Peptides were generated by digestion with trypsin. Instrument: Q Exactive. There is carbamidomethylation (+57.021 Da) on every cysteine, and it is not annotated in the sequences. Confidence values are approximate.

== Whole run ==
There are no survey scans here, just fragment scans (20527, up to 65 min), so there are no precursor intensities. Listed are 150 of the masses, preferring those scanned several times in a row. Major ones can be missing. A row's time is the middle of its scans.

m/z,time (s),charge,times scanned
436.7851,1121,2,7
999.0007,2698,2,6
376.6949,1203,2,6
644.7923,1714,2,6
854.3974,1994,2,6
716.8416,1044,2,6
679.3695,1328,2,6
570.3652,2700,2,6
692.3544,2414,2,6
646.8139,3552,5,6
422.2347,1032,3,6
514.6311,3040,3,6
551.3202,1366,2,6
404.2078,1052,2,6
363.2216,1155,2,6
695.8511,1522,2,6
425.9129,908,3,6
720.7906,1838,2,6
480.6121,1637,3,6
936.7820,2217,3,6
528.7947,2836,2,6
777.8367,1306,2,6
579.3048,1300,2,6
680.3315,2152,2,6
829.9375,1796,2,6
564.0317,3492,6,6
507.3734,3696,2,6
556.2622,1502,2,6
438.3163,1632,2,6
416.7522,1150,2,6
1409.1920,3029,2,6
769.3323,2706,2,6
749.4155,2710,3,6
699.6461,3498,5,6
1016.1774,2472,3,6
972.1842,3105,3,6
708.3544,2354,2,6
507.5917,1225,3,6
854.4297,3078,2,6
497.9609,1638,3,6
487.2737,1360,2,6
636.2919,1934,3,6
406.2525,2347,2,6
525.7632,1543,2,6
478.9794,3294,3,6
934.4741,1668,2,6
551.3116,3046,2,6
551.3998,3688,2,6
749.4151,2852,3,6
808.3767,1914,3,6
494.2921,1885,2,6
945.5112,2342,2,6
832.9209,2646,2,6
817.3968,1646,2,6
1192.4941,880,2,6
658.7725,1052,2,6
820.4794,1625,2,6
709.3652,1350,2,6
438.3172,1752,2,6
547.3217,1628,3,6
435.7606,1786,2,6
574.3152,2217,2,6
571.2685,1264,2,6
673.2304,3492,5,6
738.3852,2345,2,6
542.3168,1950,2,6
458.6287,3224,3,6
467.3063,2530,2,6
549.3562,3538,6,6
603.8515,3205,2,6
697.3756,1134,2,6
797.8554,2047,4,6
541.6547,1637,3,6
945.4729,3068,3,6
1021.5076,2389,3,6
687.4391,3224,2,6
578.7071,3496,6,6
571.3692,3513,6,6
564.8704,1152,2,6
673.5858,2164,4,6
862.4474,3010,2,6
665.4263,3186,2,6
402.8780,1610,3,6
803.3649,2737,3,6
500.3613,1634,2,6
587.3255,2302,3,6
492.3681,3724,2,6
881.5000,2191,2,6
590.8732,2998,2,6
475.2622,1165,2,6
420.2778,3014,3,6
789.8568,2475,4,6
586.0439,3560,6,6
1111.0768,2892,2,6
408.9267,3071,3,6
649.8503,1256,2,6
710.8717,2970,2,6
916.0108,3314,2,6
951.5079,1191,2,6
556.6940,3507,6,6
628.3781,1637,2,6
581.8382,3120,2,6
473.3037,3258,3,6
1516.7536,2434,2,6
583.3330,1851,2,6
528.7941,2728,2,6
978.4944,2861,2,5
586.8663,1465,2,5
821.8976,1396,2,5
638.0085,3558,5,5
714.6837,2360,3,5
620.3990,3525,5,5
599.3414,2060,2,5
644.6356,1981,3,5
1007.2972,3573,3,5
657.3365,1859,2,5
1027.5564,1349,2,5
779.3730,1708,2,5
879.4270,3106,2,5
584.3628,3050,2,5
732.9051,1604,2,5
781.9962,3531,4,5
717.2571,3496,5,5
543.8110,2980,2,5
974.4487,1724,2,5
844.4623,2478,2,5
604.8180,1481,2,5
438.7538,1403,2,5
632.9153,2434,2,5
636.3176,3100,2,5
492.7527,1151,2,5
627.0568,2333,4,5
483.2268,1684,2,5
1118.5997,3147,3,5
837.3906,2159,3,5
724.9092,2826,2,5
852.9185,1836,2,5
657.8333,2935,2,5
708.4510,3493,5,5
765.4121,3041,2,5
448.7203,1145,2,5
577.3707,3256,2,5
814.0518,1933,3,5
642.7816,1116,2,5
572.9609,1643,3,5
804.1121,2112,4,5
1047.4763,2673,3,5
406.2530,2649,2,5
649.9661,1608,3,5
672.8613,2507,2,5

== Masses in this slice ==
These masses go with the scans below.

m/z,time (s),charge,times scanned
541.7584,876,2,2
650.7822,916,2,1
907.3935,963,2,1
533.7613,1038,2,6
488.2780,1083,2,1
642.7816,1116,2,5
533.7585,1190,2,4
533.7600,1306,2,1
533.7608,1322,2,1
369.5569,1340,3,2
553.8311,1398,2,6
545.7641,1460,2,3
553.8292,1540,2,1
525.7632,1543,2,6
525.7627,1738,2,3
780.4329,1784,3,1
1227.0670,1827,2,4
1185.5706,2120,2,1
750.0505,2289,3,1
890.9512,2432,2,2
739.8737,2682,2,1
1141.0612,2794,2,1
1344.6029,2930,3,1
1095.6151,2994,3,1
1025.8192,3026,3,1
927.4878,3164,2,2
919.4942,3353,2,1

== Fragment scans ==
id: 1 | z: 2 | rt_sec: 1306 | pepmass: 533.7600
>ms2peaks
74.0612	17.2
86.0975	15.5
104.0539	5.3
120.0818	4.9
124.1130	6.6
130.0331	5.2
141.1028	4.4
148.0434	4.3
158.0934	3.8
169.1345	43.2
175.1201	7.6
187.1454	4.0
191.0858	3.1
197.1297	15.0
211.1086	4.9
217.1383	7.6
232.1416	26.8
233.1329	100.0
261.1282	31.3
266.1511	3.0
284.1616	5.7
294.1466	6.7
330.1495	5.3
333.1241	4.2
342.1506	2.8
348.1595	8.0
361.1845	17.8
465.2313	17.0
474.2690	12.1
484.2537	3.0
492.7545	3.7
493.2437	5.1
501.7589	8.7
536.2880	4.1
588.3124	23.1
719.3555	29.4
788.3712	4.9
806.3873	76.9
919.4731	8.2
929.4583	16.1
Peptide call: M(ox)LSMNIEGR - confident
Annotation: 233.13 (a2), 806.39 (y7), 261.13 (b2), 719.36 (y6), 232.14 (y2), 588.31 (y5), 361.18 (y3), 86.10 (imm(L/I)), 197.13 (b2-CH4SO), 474.27 (y4), 501.76 (parent-CH4SO^2+), 919.47 (y8), 348.16 (b3), 175.12 (y1), 284.16 (b3-CH4SO), 104.05 (imm(M)), 330.15 (b3-H2O), 788.37 (y7-H2O), 333.12 (int SMN), 158.09 (y1-NH3)

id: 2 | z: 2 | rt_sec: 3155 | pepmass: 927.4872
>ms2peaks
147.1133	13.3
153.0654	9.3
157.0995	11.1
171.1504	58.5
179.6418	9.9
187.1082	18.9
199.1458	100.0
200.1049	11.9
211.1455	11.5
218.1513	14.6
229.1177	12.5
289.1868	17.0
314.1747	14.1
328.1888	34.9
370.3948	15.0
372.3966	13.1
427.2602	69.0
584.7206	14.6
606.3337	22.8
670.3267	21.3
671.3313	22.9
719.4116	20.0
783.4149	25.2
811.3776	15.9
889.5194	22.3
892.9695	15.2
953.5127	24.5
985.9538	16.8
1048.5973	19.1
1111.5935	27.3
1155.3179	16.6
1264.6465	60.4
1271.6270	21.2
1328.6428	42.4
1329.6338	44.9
Peptide call: VVLDVGCGTGILSM(ox)FAAK - confident
Annotation: 199.15 (b2), 427.26 (b4), 1264.65 (y13-CH4SO), 171.15 (a2), 1328.64 (y13), 328.19 (int VLD), 1111.59 (y11), 783.41 (y7), 953.51 (y9), 889.52 (y9-CH4SO), 670.33 (y6), 1271.63 (y12), 719.41 (y7-CH4SO), 289.19 (y3), 218.15 (y2), 147.11 (y1), 229.12 (int LD), 157.10 (int VG)

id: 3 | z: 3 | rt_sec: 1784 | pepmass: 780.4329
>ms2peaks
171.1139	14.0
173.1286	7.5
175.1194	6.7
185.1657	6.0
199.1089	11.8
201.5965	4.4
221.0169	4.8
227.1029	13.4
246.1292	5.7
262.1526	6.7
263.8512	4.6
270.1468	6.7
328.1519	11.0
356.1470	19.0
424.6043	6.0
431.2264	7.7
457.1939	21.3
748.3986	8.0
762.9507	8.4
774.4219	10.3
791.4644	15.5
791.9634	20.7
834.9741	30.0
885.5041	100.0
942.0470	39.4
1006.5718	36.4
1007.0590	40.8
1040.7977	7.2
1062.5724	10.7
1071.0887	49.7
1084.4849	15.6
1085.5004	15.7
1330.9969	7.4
Peptide call: TPEEITSGTSGATRPIIRPATLA - probable
Annotation: 885.50 (y18^2+), 1071.09 (y21^2+), 942.05 (y19^2+), 1006.57 (y20^2+), 834.97 (y17^2+), 457.19 (b4), 791.96 (y16^2+ isotope), 356.15 (int PEE), 791.46 (y16^2+), 171.11 (a2), 227.10 (int PE), 199.11 (b2), 328.15 (b3), 1062.57 (y21-NH3^2+), 774.42 (parent-H2O^3+), 762.95 (y15^2+), 270.15 (int PAT)

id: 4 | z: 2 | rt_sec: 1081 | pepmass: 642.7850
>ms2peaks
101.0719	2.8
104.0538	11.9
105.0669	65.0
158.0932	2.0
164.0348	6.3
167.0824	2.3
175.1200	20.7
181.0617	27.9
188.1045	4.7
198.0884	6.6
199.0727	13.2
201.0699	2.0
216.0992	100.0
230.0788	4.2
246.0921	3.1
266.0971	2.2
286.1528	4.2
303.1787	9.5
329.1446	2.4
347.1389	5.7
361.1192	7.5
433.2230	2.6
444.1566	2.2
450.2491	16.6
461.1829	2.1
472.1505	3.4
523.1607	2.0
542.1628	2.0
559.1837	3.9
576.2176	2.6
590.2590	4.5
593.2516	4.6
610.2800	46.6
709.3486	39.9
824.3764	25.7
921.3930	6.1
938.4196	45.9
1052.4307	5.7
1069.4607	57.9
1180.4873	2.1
Peptide call: SQMNDVCFQR - confident
Annotation: 216.10 (b2), 1069.46 (y8), 610.28 (y4), 938.42 (y7), 709.35 (y5), 824.38 (y6), 175.12 (y1), 450.25 (y3), 199.07 (b2-NH3), 104.05 (imm(M)), 303.18 (y2), 361.12 (int MND), 198.09 (b2-H2O), 921.39 (y7-NH3), 347.14 (b3), 1052.43 (y8-NH3), 188.10 (a2), 593.25 (y4-NH3), 590.26 (y9-H2O^2+), 286.15 (y2-NH3), 230.08 (int ND), 559.18 (b5-NH3), 246.09 (int MN), 101.07 (imm(Q)), 433.22 (y3-NH3), 329.14 (int NDV), 444.16 (b4-NH3), 461.18 (b4), 1180.49 (y9-NH3), 158.09 (y1-NH3)

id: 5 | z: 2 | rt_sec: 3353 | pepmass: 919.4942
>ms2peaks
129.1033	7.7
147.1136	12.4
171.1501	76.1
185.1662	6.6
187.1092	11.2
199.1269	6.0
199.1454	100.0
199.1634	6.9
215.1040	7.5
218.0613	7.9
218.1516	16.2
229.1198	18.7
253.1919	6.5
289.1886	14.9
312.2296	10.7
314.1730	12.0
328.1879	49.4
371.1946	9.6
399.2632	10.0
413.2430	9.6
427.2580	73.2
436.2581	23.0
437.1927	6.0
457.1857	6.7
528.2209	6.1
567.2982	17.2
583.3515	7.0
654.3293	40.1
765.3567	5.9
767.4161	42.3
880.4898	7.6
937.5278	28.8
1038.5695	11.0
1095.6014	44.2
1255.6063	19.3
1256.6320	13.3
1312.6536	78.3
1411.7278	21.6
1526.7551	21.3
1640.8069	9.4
Compared with scan 2, the neutral mass is about 15.99 Da lighter. The peaks in common include scan 2's b2, b4, y1, y2 and y3. Shifted by that mass: that scan's y6 to 654.33, y7 to 767.42, y9 to 937.53, y11 to 1095.60, y13 to 1312.65.
Peptide call: VVLDVGCGTGILSMFAAK - confident
Annotation: 199.15 (b2), 1312.65 (y13), 171.15 (a2), 427.26 (b4), 328.19 (int VLD), 1095.60 (y11), 767.42 (y7), 654.33 (y6), 937.53 (y9), 436.26 (y4), 1411.73 (y14), 1526.76 (y15), 229.12 (int LD), 567.30 (y5), 218.15 (y2), 289.19 (y3), 147.11 (y1), 187.11 (int DV-CO), 1038.57 (y10), 312.23 (b3), 399.26 (a4), 218.06 (int GC), 129.10 (y1-H2O), 880.49 (y8), 215.10 (int DV), 583.35 (b6)

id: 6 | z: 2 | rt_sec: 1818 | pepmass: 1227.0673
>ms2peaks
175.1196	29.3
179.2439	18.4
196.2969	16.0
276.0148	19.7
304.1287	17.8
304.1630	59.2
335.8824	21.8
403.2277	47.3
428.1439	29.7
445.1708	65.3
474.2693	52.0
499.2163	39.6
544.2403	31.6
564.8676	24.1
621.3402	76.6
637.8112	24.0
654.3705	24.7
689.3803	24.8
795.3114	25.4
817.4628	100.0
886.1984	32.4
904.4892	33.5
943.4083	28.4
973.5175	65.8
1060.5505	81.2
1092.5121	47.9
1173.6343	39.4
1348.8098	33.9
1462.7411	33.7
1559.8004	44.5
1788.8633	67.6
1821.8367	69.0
Peptide call: SGGNEVSGDGGSGQISCSPVFAVER - probable
Annotation: 817.46 (y7), 621.34 (y5), 445.17 (b5), 304.16 (y2), 474.27 (y4), 403.23 (y3), 904.49 (y8), 544.24 (b6), 428.14 (b5-NH3), 175.12 (y1)

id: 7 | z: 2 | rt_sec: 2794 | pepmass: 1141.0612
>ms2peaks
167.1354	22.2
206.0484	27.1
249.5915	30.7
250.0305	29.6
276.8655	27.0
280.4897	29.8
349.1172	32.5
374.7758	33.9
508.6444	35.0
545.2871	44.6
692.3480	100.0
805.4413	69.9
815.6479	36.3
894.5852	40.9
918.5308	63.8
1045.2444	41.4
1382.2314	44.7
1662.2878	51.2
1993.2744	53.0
Peptide call: WLACQSM(ox)DNQILIFGAQNR - possible
Annotation: 692.35 (y6), 805.44 (y7), 918.53 (y8), 545.29 (y5)

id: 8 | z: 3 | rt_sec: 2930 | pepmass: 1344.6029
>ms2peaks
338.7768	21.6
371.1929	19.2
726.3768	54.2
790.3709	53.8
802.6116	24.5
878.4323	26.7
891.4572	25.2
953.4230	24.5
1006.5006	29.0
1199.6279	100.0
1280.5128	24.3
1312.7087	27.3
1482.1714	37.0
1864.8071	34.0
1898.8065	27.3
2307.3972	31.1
Peptide call: EQLQEHLQPM(ox)PEHDYFEFFSNDTSLYPHM(ox)YAR - possible
Annotation: 790.37 (y6), 1864.81 (y15), 1006.50 (b8), 878.43 (b7), 953.42 (y7), 371.19 (b3)

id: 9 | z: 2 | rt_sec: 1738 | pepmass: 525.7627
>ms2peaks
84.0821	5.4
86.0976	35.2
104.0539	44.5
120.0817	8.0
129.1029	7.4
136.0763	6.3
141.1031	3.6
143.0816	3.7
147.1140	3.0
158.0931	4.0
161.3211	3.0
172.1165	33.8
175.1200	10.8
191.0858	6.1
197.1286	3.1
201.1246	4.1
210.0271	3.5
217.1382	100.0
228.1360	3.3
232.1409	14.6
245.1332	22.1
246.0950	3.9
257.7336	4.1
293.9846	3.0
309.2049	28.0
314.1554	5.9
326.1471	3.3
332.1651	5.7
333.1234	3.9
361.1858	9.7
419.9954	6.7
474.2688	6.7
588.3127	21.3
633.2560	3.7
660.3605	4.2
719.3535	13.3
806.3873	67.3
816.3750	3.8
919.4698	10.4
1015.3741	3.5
Against scan 1, the neutral mass is about 15.99 Da lighter. Shared peaks include scan 1's y1, y2, y3, y4, y5, y6, y7 and y8. Shifted by that mass: scan 1's b2 to 245.13, b3 to 332.17.
Peptide call: MLSMNIEGR - confident
Annotation: 217.14 (a2), 806.39 (y7), 104.05 (imm(M)), 86.10 (imm(L/I)), 245.13 (b2), 588.31 (y5), 232.14 (y2), 719.35 (y6), 175.12 (y1), 919.47 (y8), 361.19 (y3), 474.27 (y4), 314.16 (b3-H2O), 332.17 (b3), 201.12 (int LS), 158.09 (y1-NH3), 333.12 (int SMN), 228.14 (int NI)

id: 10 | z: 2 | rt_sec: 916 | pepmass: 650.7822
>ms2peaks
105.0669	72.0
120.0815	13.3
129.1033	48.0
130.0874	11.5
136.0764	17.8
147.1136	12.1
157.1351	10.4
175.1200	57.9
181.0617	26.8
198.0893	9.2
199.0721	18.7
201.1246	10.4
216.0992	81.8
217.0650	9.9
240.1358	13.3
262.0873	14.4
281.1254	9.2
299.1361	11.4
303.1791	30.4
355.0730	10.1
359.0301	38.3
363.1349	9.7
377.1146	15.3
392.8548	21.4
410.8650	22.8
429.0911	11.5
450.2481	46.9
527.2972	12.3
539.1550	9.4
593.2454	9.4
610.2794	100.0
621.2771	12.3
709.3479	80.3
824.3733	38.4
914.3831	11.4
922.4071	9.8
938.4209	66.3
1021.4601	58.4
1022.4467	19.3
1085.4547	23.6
Against scan 4, this peptide measures about 15.99 Da heavier. Shared peaks include that scan's b2, y1, y2, y3, y4, y5, y6 and y7. Shifted by that mass: scan 4's b3 to 363.13, y8 to 1085.45.
Peptide call: SQM(ox)NDVCFQR - confident
Annotation: 610.28 (y4), 216.10 (b2), 709.35 (y5), 938.42 (y7), 1021.46 (y8-CH4SO), 175.12 (y1), 450.25 (y3), 824.37 (y6), 303.18 (y2), 1085.45 (y8), 199.07 (b2-NH3), 377.11 (int M(ox)ND), 262.09 (int M(ox)N), 120.08 (imm(F)), 299.14 (b3-CH4SO), 363.13 (b3), 198.09 (b2-H2O)

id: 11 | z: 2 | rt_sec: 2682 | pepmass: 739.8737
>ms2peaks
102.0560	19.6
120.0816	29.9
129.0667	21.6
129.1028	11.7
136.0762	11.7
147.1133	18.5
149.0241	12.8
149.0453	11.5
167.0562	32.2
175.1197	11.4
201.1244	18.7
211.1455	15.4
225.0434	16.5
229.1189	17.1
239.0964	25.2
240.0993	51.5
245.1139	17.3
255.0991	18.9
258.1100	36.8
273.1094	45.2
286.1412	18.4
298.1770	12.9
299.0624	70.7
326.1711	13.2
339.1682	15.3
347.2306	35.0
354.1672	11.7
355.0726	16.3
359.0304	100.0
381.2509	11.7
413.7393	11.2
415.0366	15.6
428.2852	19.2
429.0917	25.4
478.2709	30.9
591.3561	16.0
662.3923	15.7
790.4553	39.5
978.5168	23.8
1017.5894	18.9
Peptide call: EQIEGMGAALMSIK isolated at M+1 - probable
Annotation: 240.10 (b2-H2O), 790.46 (y8), 258.11 (b2), 347.23 (y3), 478.27 (y4), 978.52 (y10), 102.06 (a1), 147.11 (y1), 591.36 (y5), 662.39 (y6), 354.17 (b3-NH3), 129.10 (y1-H2O)

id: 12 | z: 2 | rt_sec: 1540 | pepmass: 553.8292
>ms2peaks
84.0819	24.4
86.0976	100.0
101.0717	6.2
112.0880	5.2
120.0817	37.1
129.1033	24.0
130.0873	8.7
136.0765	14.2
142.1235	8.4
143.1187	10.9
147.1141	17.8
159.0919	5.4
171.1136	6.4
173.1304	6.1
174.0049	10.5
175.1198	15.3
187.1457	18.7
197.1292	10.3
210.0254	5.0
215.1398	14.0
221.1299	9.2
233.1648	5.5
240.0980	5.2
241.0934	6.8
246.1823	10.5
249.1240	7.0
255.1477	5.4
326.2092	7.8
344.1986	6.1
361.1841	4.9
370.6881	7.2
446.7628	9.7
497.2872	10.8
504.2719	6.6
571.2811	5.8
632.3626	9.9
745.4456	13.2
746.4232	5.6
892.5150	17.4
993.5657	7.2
Peptide call: ITFLKEEVK - confident
Annotation: 86.10 (imm(L/I)), 120.08 (imm(F)), 84.08 (imm(K-NH3)), 129.10 (y1-H2O), 187.15 (a2), 147.11 (y1), 892.52 (y7), 215.14 (b2), 745.45 (y6), 497.29 (y8^2+), 246.18 (y2), 197.13 (b2-H2O), 632.36 (y5), 446.76 (y7^2+), 221.13 (int TF-CO), 130.09 (y1-NH3), 993.57 (y8), 249.12 (int TF), 504.27 (y4), 344.20 (b3-H2O)

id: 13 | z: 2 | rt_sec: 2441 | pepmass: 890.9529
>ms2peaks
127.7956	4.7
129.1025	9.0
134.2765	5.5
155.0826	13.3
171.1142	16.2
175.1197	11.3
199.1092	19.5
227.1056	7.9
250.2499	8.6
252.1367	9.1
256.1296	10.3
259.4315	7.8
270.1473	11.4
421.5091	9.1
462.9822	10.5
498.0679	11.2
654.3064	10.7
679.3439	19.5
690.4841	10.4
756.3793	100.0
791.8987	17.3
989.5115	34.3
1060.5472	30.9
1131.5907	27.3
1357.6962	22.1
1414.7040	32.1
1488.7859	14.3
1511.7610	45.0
Peptide call: TPAPGPEAASGEWELLR - confident
Annotation: 756.38 (y14^2+), 1511.76 (y14), 989.51 (y8), 1414.70 (y13), 1060.55 (y9), 1131.59 (y10), 1357.70 (y12), 679.34 (y12^2+), 199.11 (b2), 791.90 (y15^2+), 171.11 (a2), 155.08 (int PG), 270.15 (b3), 175.12 (y1), 252.14 (b3-H2O), 227.11 (int PE)

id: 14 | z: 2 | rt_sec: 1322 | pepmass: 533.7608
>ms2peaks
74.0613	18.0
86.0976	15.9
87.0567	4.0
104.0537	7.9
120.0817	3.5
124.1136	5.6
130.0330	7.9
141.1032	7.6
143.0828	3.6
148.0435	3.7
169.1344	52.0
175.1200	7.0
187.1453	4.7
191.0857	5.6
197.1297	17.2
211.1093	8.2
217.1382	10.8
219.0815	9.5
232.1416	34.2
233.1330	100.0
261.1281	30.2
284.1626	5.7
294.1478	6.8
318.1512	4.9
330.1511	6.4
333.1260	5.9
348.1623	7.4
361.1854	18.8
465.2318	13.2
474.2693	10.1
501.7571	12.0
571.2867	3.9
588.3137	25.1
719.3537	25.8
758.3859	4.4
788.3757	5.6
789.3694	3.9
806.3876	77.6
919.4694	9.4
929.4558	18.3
The same precursor as scan 1 and at about the same time. Shared peaks include scan 1's y1, y2, y3, y4, y5, y6, y7 and y8.
Peptide call: M(ox)LSMNIEGR - confident
Annotation: 233.13 (a2), 806.39 (y7), 232.14 (y2), 261.13 (b2), 719.35 (y6), 588.31 (y5), 361.19 (y3), 197.13 (b2-CH4SO), 86.10 (imm(L/I)), 501.76 (parent-CH4SO^2+), 474.27 (y4), 219.08 (int SM), 919.47 (y8), 104.05 (imm(M)), 348.16 (b3), 175.12 (y1), 330.15 (b3-H2O), 333.13 (int SMN), 284.16 (b3-CH4SO), 191.09 (int SM-CO), 788.38 (y7-H2O), 87.06 (imm(N)), 571.29 (y5-NH3)

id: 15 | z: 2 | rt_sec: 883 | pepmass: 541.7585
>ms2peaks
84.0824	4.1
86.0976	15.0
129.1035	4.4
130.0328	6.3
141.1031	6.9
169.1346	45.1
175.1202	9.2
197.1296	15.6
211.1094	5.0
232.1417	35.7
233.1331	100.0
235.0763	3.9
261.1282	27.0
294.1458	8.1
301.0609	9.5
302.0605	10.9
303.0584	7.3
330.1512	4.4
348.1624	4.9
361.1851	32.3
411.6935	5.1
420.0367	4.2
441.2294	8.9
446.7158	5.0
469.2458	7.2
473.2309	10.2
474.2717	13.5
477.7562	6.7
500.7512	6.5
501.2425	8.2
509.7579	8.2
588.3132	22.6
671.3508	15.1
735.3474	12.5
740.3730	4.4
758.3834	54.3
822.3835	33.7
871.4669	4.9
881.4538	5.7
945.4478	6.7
Against scan 14, this peptide measures about 16.00 Da heavier. Recurring here: scan 14's b2, b3, y1, y2, y3, y4 and y5. Shifted by that mass: that scan's y6 to 735.35, y7 to 822.38.
Peptide call: M(ox)LSM(ox)NIEGR - confident
Annotation: 233.13 (a2), 758.38 (y7-CH4SO), 232.14 (y2), 822.38 (y7), 361.19 (y3), 261.13 (b2), 588.31 (y5), 197.13 (b2-CH4SO), 671.35 (y6-CH4SO), 86.10 (imm(L/I)), 474.27 (y4), 735.35 (y6), 175.12 (y1), 509.76 (parent-CH4SO^2+), 411.69 (y7^2+), 348.16 (b3), 871.47 (y8-CH4SO), 330.15 (b3-H2O), 235.08 (int SM(ox))

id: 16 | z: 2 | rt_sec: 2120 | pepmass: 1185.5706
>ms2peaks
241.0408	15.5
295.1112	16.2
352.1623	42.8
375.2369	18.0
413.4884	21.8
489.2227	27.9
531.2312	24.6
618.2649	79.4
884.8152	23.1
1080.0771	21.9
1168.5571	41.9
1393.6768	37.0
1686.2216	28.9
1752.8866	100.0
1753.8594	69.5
Peptide call: DVHHEPVYPQPPFSYSDLSR - probable
Annotation: 618.26 (b5), 352.16 (b3), 1168.56 (y10), 1393.68 (y12), 489.22 (b4), 375.24 (y3)

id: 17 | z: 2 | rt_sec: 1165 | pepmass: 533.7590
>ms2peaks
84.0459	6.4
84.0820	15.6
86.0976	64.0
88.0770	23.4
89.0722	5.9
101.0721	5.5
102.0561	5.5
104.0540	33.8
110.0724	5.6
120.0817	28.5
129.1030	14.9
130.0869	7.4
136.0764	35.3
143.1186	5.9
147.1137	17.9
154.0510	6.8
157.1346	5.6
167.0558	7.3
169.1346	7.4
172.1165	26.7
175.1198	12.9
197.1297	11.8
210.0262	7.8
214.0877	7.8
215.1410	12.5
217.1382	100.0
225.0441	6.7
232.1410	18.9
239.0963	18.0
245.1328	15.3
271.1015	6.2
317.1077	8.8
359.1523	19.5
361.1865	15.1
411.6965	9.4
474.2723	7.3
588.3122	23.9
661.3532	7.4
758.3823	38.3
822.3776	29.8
The same precursor as scan 1, but 2 min earlier. A modification may sit on another residue here, which would move the fragments between the two sites. The peaks in common include scan 1's y1, y2, y3, y4 and y5.
Peptide call: MLSM(ox)NIEGR - confident
Annotation: 217.14 (a2), 86.10 (imm(L/I)), 758.38 (y7-CH4SO), 104.05 (imm(M)), 822.38 (y7), 588.31 (y5), 232.14 (y2), 245.13 (b2), 361.19 (y3), 175.12 (y1), 411.70 (y7^2+), 474.27 (y4), 84.05 (imm(E-H2O)), 102.06 (imm(E))

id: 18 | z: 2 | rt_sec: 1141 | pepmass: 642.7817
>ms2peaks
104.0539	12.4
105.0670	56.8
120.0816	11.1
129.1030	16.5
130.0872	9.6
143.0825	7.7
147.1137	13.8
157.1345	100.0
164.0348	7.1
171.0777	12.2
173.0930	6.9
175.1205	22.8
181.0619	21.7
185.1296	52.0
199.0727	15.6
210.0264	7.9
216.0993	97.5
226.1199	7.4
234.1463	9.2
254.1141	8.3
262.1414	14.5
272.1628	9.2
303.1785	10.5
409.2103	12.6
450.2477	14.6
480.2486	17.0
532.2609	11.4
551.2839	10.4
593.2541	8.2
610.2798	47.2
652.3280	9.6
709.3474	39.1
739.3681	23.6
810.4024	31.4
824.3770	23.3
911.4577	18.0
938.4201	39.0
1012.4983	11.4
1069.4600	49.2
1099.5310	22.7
Same precursor as scan 4. Recurring here: that scan's y1, y2, y3, y4, y5, y6, y7 and y8.
Peptide call: SQMNDVCFQR - confident
Annotation: 216.10 (b2), 1069.46 (y8), 610.28 (y4), 709.35 (y5), 938.42 (y7), 824.38 (y6), 175.12 (y1), 199.07 (b2-NH3), 450.25 (y3), 104.05 (imm(M)), 120.08 (imm(F)), 303.18 (y2), 593.25 (y4-NH3)

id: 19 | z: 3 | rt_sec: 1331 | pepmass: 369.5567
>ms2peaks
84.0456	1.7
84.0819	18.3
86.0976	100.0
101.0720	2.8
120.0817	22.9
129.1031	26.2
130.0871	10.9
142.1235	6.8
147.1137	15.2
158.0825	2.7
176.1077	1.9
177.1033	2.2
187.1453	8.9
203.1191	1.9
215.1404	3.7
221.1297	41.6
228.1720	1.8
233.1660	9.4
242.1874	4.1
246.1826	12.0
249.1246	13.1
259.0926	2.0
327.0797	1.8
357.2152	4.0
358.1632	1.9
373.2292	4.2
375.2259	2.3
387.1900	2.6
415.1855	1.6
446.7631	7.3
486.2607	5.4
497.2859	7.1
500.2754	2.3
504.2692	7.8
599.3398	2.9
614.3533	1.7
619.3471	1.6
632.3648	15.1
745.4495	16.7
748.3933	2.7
The same neutral mass as scan 12, in a different charge state, but 3 min earlier. Recurring here: scan 12's b2, y1, y2, y4, y5, y6, y7^2+ and y8^2+.
Peptide call: ITFLKEEVK - confident
Annotation: 86.10 (imm(L/I)), 221.13 (int TF-CO), 129.10 (y1-H2O), 120.08 (imm(F)), 84.08 (imm(K-NH3)), 745.45 (y6), 147.11 (y1), 632.36 (y5), 249.12 (int TF), 246.18 (y2), 130.09 (y1-NH3), 187.15 (a2), 504.27 (y4), 446.76 (y7^2+), 497.29 (y8^2+), 486.26 (y4-H2O), 373.23 (y6^2+), 242.19 (int LK), 357.22 (y3-H2O), 215.14 (b2), 387.19 (int KEE), 500.28 (int LKEE), 375.23 (y3), 259.09 (int EE), 358.16 (int EEV), 228.17 (y2-H2O), 614.35 (y5-H2O), 84.05 (imm(E-H2O))

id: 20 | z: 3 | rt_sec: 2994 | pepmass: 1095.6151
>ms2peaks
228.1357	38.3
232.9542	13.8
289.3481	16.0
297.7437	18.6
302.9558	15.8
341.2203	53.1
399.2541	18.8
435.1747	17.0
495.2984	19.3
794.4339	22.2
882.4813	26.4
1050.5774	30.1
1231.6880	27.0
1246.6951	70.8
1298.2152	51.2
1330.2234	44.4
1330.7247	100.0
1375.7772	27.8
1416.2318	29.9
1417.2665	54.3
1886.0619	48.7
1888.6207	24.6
Peptide call: NILLTAPESSILM(ox)PESVVKPVPAPQAVQPSR - probable
Annotation: 1330.72 (y25^2+ isotope), 1246.70 (y12), 341.22 (b3), 1298.22 (y25-CH4SO^2+), 1886.06 (y18), 1330.22 (y25^2+), 228.14 (b2), 1050.58 (y10), 882.48 (y8)

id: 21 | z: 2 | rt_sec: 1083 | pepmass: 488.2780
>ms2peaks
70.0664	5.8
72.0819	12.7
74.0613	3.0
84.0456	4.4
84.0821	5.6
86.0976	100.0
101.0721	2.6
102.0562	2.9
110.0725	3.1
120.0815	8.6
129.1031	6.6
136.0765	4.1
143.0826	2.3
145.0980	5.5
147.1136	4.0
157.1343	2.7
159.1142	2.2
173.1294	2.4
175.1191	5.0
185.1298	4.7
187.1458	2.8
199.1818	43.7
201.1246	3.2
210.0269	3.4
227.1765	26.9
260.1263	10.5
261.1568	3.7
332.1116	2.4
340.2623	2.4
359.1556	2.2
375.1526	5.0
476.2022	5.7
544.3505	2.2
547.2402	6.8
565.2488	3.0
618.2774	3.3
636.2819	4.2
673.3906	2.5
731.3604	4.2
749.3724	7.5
Peptide call: ILLASTDDK - likely
Annotation: 86.10 (imm(L/I)), 199.18 (a2), 227.18 (b2), 260.13 (int AST), 749.37 (y7), 547.24 (y5-H2O), 129.10 (y1-H2O), 84.08 (imm(K-NH3)), 375.15 (int ASTD), 185.13 (int LA), 731.36 (y7-H2O), 636.28 (y6), 147.11 (y1), 618.28 (y6-H2O), 74.06 (imm(T)), 565.25 (y5), 157.13 (int LA-CO), 340.26 (b3), 332.11 (int TDD), 359.16 (y3-H2O)

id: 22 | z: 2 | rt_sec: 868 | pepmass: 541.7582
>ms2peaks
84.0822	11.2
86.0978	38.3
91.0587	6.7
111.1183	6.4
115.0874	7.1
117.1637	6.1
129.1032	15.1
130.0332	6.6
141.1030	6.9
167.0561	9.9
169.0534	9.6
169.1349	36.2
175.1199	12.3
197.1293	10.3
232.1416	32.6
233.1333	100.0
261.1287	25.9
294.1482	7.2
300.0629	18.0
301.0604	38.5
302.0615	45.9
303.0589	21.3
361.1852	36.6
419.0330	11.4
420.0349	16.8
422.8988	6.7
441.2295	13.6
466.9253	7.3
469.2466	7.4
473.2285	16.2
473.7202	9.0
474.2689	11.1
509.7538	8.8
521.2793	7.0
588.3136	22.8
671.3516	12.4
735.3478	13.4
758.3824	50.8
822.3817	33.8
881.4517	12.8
The same precursor as scan 15 and at about the same time. Shared peaks include scan 15's b2, y1, y2, y3, y4, y5, y6 and y7.
Peptide call: M(ox)LSM(ox)NIEGR - confident
Annotation: 233.13 (a2), 758.38 (y7-CH4SO), 86.10 (imm(L/I)), 361.19 (y3), 822.38 (y7), 232.14 (y2), 261.13 (b2), 588.31 (y5), 735.35 (y6), 671.35 (y6-CH4SO), 175.12 (y1), 474.27 (y4), 197.13 (b2-CH4SO), 509.75 (parent-CH4SO^2+)

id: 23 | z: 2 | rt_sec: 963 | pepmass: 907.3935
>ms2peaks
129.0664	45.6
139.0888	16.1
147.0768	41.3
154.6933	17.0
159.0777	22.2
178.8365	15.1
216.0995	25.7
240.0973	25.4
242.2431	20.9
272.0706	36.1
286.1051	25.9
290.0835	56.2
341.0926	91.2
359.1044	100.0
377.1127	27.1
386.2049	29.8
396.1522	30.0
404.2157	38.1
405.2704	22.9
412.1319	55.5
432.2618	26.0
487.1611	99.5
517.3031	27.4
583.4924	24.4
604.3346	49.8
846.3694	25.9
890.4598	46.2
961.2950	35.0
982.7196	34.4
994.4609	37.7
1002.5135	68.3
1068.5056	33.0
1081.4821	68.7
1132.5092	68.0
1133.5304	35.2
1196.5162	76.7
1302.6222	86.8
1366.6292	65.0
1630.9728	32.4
Peptide call: ECSAGLDSNEM(ox)SLQEK - confident
Annotation: 359.10 (b3-H2O), 487.16 (b5-H2O), 1302.62 (y12-CH4SO), 1196.52 (y10), 1081.48 (y9), 1366.63 (y12), 290.08 (b2), 604.33 (y5), 129.07 (int AG), 404.22 (y3), 994.46 (y8), 272.07 (b2-H2O), 386.20 (y3-H2O), 517.30 (y4), 377.11 (b3), 216.10 (int SAG), 159.08 (int SA)

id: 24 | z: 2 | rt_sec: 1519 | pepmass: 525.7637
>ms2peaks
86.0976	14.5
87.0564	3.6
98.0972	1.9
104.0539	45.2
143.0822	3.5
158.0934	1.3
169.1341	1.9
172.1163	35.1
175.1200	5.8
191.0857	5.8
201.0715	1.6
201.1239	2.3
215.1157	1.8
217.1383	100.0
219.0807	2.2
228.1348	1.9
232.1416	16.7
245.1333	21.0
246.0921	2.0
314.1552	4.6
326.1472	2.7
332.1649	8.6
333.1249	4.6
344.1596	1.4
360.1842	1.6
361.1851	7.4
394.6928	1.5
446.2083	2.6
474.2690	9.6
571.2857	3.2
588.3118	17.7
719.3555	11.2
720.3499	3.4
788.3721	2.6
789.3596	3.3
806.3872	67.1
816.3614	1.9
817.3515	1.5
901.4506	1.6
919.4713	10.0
Same precursor as scan 9, but 4 min earlier. Recurring here: that scan's y1, y2, y3, y4, y5, y6, y7 and y8.
Peptide call: MLSMNIEGR - confident
Annotation: 217.14 (a2), 806.39 (y7), 104.05 (imm(M)), 245.13 (b2), 588.31 (y5), 232.14 (y2), 86.10 (imm(L/I)), 719.36 (y6), 919.47 (y8), 474.27 (y4), 332.16 (b3), 361.19 (y3), 175.12 (y1), 191.09 (int SM-CO), 314.16 (b3-H2O), 333.12 (int SMN), 87.06 (imm(N)), 789.36 (y7-NH3), 571.29 (y5-NH3), 446.21 (int LSMN), 788.37 (y7-H2O), 201.12 (int LS), 219.08 (int SM), 246.09 (int MN), 228.13 (int NI), 215.12 (y2-NH3), 360.18 (y6^2+), 201.07 (int SM-H2O), 394.69 (y7-H2O^2+), 344.16 (y3-NH3), 158.09 (y1-NH3)

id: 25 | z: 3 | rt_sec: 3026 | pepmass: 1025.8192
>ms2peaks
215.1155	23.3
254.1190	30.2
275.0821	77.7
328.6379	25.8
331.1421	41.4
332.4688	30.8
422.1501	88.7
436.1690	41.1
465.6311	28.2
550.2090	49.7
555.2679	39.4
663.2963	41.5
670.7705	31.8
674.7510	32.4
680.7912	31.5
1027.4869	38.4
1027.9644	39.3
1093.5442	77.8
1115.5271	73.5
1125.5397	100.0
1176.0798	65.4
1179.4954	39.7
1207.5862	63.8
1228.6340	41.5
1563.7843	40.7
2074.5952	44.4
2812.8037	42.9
Peptide call: NCFQLYPVGGPSQFSTIYSLNM(ox)EHNR - probable
Annotation: 1125.54 (y20^2+), 422.15 (b3), 1093.54 (y20-CH4SO^2+), 275.08 (b2), 1115.53 (y9-CH4SO), 550.21 (b4), 663.30 (b5), 436.17 (int CFQ), 555.27 (y4), 1027.49 (y18^2+)

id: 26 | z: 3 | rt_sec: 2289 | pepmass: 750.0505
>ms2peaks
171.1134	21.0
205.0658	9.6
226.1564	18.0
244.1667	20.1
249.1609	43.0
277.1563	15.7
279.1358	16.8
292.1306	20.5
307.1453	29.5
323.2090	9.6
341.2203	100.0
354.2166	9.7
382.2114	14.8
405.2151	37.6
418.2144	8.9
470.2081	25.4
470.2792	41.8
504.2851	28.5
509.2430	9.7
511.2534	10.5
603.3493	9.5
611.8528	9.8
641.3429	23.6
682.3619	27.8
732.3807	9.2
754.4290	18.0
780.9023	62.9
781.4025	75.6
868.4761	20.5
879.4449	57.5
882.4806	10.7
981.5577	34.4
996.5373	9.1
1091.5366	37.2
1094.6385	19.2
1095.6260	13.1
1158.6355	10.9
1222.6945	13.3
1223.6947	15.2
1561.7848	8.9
Peptide call: LGAGM(ox)LEPPFKPDPQAIYCK - probable
Annotation: 781.40 (y13^2+ isotope), 780.90 (y13^2+), 879.44 (y7), 470.28 (int PPFK), 1091.54 (y9), 307.15 (y2), 682.36 (int PPFKPD), 470.21 (y3), 171.11 (b2), 382.21 (b5-CH4SO), 732.38 (y12^2+)
Probably co-isolated: LYQLLNLHYPPK [z=2] - 244.17 (y2), 277.16 (b2), 341.22 (y3), 405.22 (b3), 504.29 (y4), 641.34 (y5), 754.43 (y6), 868.48 (y7), 981.56 (y8), 1094.64 (y9), 1158.64 (b9), 1222.69 (y10)

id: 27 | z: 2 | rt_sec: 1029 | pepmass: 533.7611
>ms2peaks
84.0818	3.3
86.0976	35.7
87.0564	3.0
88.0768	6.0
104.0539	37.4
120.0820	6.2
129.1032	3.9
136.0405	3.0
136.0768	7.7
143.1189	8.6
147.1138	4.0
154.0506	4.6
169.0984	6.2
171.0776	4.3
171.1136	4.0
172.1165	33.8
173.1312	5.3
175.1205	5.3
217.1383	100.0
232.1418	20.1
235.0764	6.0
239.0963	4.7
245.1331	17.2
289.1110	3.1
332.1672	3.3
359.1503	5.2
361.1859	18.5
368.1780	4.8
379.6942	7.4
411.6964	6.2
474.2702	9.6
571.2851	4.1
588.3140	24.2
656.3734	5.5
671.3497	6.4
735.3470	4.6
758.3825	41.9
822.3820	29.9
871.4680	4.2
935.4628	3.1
Same precursor as scan 14, but 5 min earlier. A modification may sit on another residue here, which would move the fragments between the two sites. The peaks in common include scan 14's y1, y2, y3, y4 and y5.
Peptide call: MLSM(ox)NIEGR - confident
Annotation: 217.14 (a2), 758.38 (y7-CH4SO), 104.05 (imm(M)), 86.10 (imm(L/I)), 822.38 (y7), 588.31 (y5), 232.14 (y2), 361.19 (y3), 245.13 (b2), 474.27 (y4), 379.69 (y7-CH4SO^2+), 671.35 (y6-CH4SO), 411.70 (y7^2+), 235.08 (int SM(ox)), 175.12 (y1), 368.18 (y6^2+), 735.35 (y6), 871.47 (y8-CH4SO), 571.29 (y5-NH3), 332.17 (b3), 935.46 (y8), 87.06 (imm(N))

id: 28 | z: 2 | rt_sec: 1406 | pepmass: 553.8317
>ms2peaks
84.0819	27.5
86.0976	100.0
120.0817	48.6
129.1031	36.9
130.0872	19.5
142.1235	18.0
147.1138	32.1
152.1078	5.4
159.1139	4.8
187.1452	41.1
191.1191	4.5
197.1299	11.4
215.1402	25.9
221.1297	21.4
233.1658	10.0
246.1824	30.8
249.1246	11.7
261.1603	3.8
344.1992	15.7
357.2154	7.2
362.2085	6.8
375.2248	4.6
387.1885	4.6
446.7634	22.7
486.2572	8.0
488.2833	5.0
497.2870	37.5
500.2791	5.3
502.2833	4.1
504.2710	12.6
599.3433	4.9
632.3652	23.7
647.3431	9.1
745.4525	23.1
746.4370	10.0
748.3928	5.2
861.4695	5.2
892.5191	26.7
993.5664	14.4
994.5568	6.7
The same neutral mass as scan 19, at another charge. Shared peaks include that scan's y1, y2, y3, y4, y5, y6, y7^2+ and y8^2+.
Peptide call: ITFLKEEVK - confident
Annotation: 86.10 (imm(L/I)), 120.08 (imm(F)), 187.15 (a2), 497.29 (y8^2+), 129.10 (y1-H2O), 147.11 (y1), 246.18 (y2), 84.08 (imm(K-NH3)), 892.52 (y7), 215.14 (b2), 632.37 (y5), 745.45 (y6), 446.76 (y7^2+), 221.13 (int TF-CO), 130.09 (y1-NH3), 344.20 (b3-H2O), 993.57 (y8), 504.27 (y4), 249.12 (int TF), 197.13 (b2-H2O), 233.17 (int FL-CO), 486.26 (y4-H2O), 357.22 (y3-H2O), 362.21 (b3), 861.47 (b7), 488.28 (y8-H2O^2+), 375.22 (y3), 387.19 (int KEE), 261.16 (int FL)

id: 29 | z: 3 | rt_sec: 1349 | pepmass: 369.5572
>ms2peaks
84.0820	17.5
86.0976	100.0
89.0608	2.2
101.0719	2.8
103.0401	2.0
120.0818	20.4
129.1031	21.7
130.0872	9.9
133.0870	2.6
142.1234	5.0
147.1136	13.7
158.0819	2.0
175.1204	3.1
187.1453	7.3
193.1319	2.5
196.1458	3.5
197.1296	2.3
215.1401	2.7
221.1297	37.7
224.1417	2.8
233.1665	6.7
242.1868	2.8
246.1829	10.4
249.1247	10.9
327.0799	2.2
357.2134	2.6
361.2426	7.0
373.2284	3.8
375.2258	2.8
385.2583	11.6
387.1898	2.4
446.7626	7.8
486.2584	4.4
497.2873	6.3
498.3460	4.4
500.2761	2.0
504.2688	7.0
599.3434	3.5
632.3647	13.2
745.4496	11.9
Same neutral mass as scan 28, in a different charge state. The peaks in common include that scan's y1, y2, y3, y4, y5, y6, y7^2+ and y8^2+.
Peptide call: ITFLKEEVK - confident
Annotation: 86.10 (imm(L/I)), 221.13 (int TF-CO), 129.10 (y1-H2O), 120.08 (imm(F)), 84.08 (imm(K-NH3)), 147.11 (y1), 632.36 (y5), 745.45 (y6), 249.12 (int TF), 246.18 (y2), 130.09 (y1-NH3), 446.76 (y7^2+), 187.15 (a2), 504.27 (y4), 497.29 (y8^2+), 486.26 (y4-H2O), 373.23 (y6^2+), 375.23 (y3), 242.19 (int LK), 215.14 (b2), 357.21 (y3-H2O), 387.19 (int KEE), 197.13 (b2-H2O), 500.28 (int LKEE)

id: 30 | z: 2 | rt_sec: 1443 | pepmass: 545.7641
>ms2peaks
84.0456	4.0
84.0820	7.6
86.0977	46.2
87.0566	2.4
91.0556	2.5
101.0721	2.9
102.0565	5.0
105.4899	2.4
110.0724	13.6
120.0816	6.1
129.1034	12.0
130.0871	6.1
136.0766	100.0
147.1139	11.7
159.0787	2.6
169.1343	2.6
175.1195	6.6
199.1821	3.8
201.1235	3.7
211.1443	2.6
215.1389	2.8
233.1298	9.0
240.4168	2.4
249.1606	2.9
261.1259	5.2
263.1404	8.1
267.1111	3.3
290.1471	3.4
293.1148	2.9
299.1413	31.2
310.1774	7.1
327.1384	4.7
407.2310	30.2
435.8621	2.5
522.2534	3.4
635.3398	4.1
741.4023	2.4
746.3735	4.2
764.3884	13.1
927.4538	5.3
Peptide call: YYELDPYK - confident
Annotation: 136.08 (imm(Y)), 86.10 (imm(L/I)), 299.14 (a2), 407.23 (y3), 764.39 (y6), 129.10 (y1-H2O), 147.11 (y1), 233.13 (int PY-CO), 84.08 (imm(K-NH3)), 310.18 (y2), 130.09 (y1-NH3), 927.45 (y7), 261.13 (int PY), 102.06 (imm(E)), 327.14 (b2), 746.37 (y6-H2O), 635.34 (y5), 84.05 (imm(E-H2O)), 522.25 (y4), 293.11 (int YE)

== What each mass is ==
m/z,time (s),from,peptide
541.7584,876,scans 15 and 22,M(ox)LSM(ox)NIEGR
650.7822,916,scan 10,SQM(ox)NDVCFQR
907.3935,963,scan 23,ECSAGLDSNEM(ox)SLQEK
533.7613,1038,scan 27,MLSM(ox)NIEGR
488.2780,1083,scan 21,ILLASTDDK (uncertain)
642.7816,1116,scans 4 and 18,SQMNDVCFQR
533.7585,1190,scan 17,MLSM(ox)NIEGR
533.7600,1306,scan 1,M(ox)LSMNIEGR
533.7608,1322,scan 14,M(ox)LSMNIEGR
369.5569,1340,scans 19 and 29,ITFLKEEVK
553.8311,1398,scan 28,ITFLKEEVK
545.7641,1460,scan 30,YYELDPYK
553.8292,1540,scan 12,ITFLKEEVK
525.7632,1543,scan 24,MLSMNIEGR
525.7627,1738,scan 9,MLSMNIEGR
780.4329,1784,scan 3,TPEEITSGTSGATRPIIRPATLA
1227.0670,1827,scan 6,SGGNEVSGDGGSGQISCSPVFAVER
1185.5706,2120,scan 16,DVHHEPVYPQPPFSYSDLSR
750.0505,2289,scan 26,LGAGM(ox)LEPPFKPDPQAIYCK
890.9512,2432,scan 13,TPAPGPEAASGEWELLR
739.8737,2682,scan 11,EQIEGMGAALMSIK isolated at M+1
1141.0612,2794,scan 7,WLACQSM(ox)DNQILIFGAQNR (uncertain)
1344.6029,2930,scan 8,EQLQEHLQPM(ox)PEHDYFEFFSNDTSLYPHM(ox)YAR (uncertain)
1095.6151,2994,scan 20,NILLTAPESSILM(ox)PESVVKPVPAPQAVQPSR
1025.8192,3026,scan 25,NCFQLYPVGGPSQFSTIYSLNM(ox)EHNR
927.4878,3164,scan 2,VVLDVGCGTGILSM(ox)FAAK
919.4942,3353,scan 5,VVLDVGCGTGILSMFAAK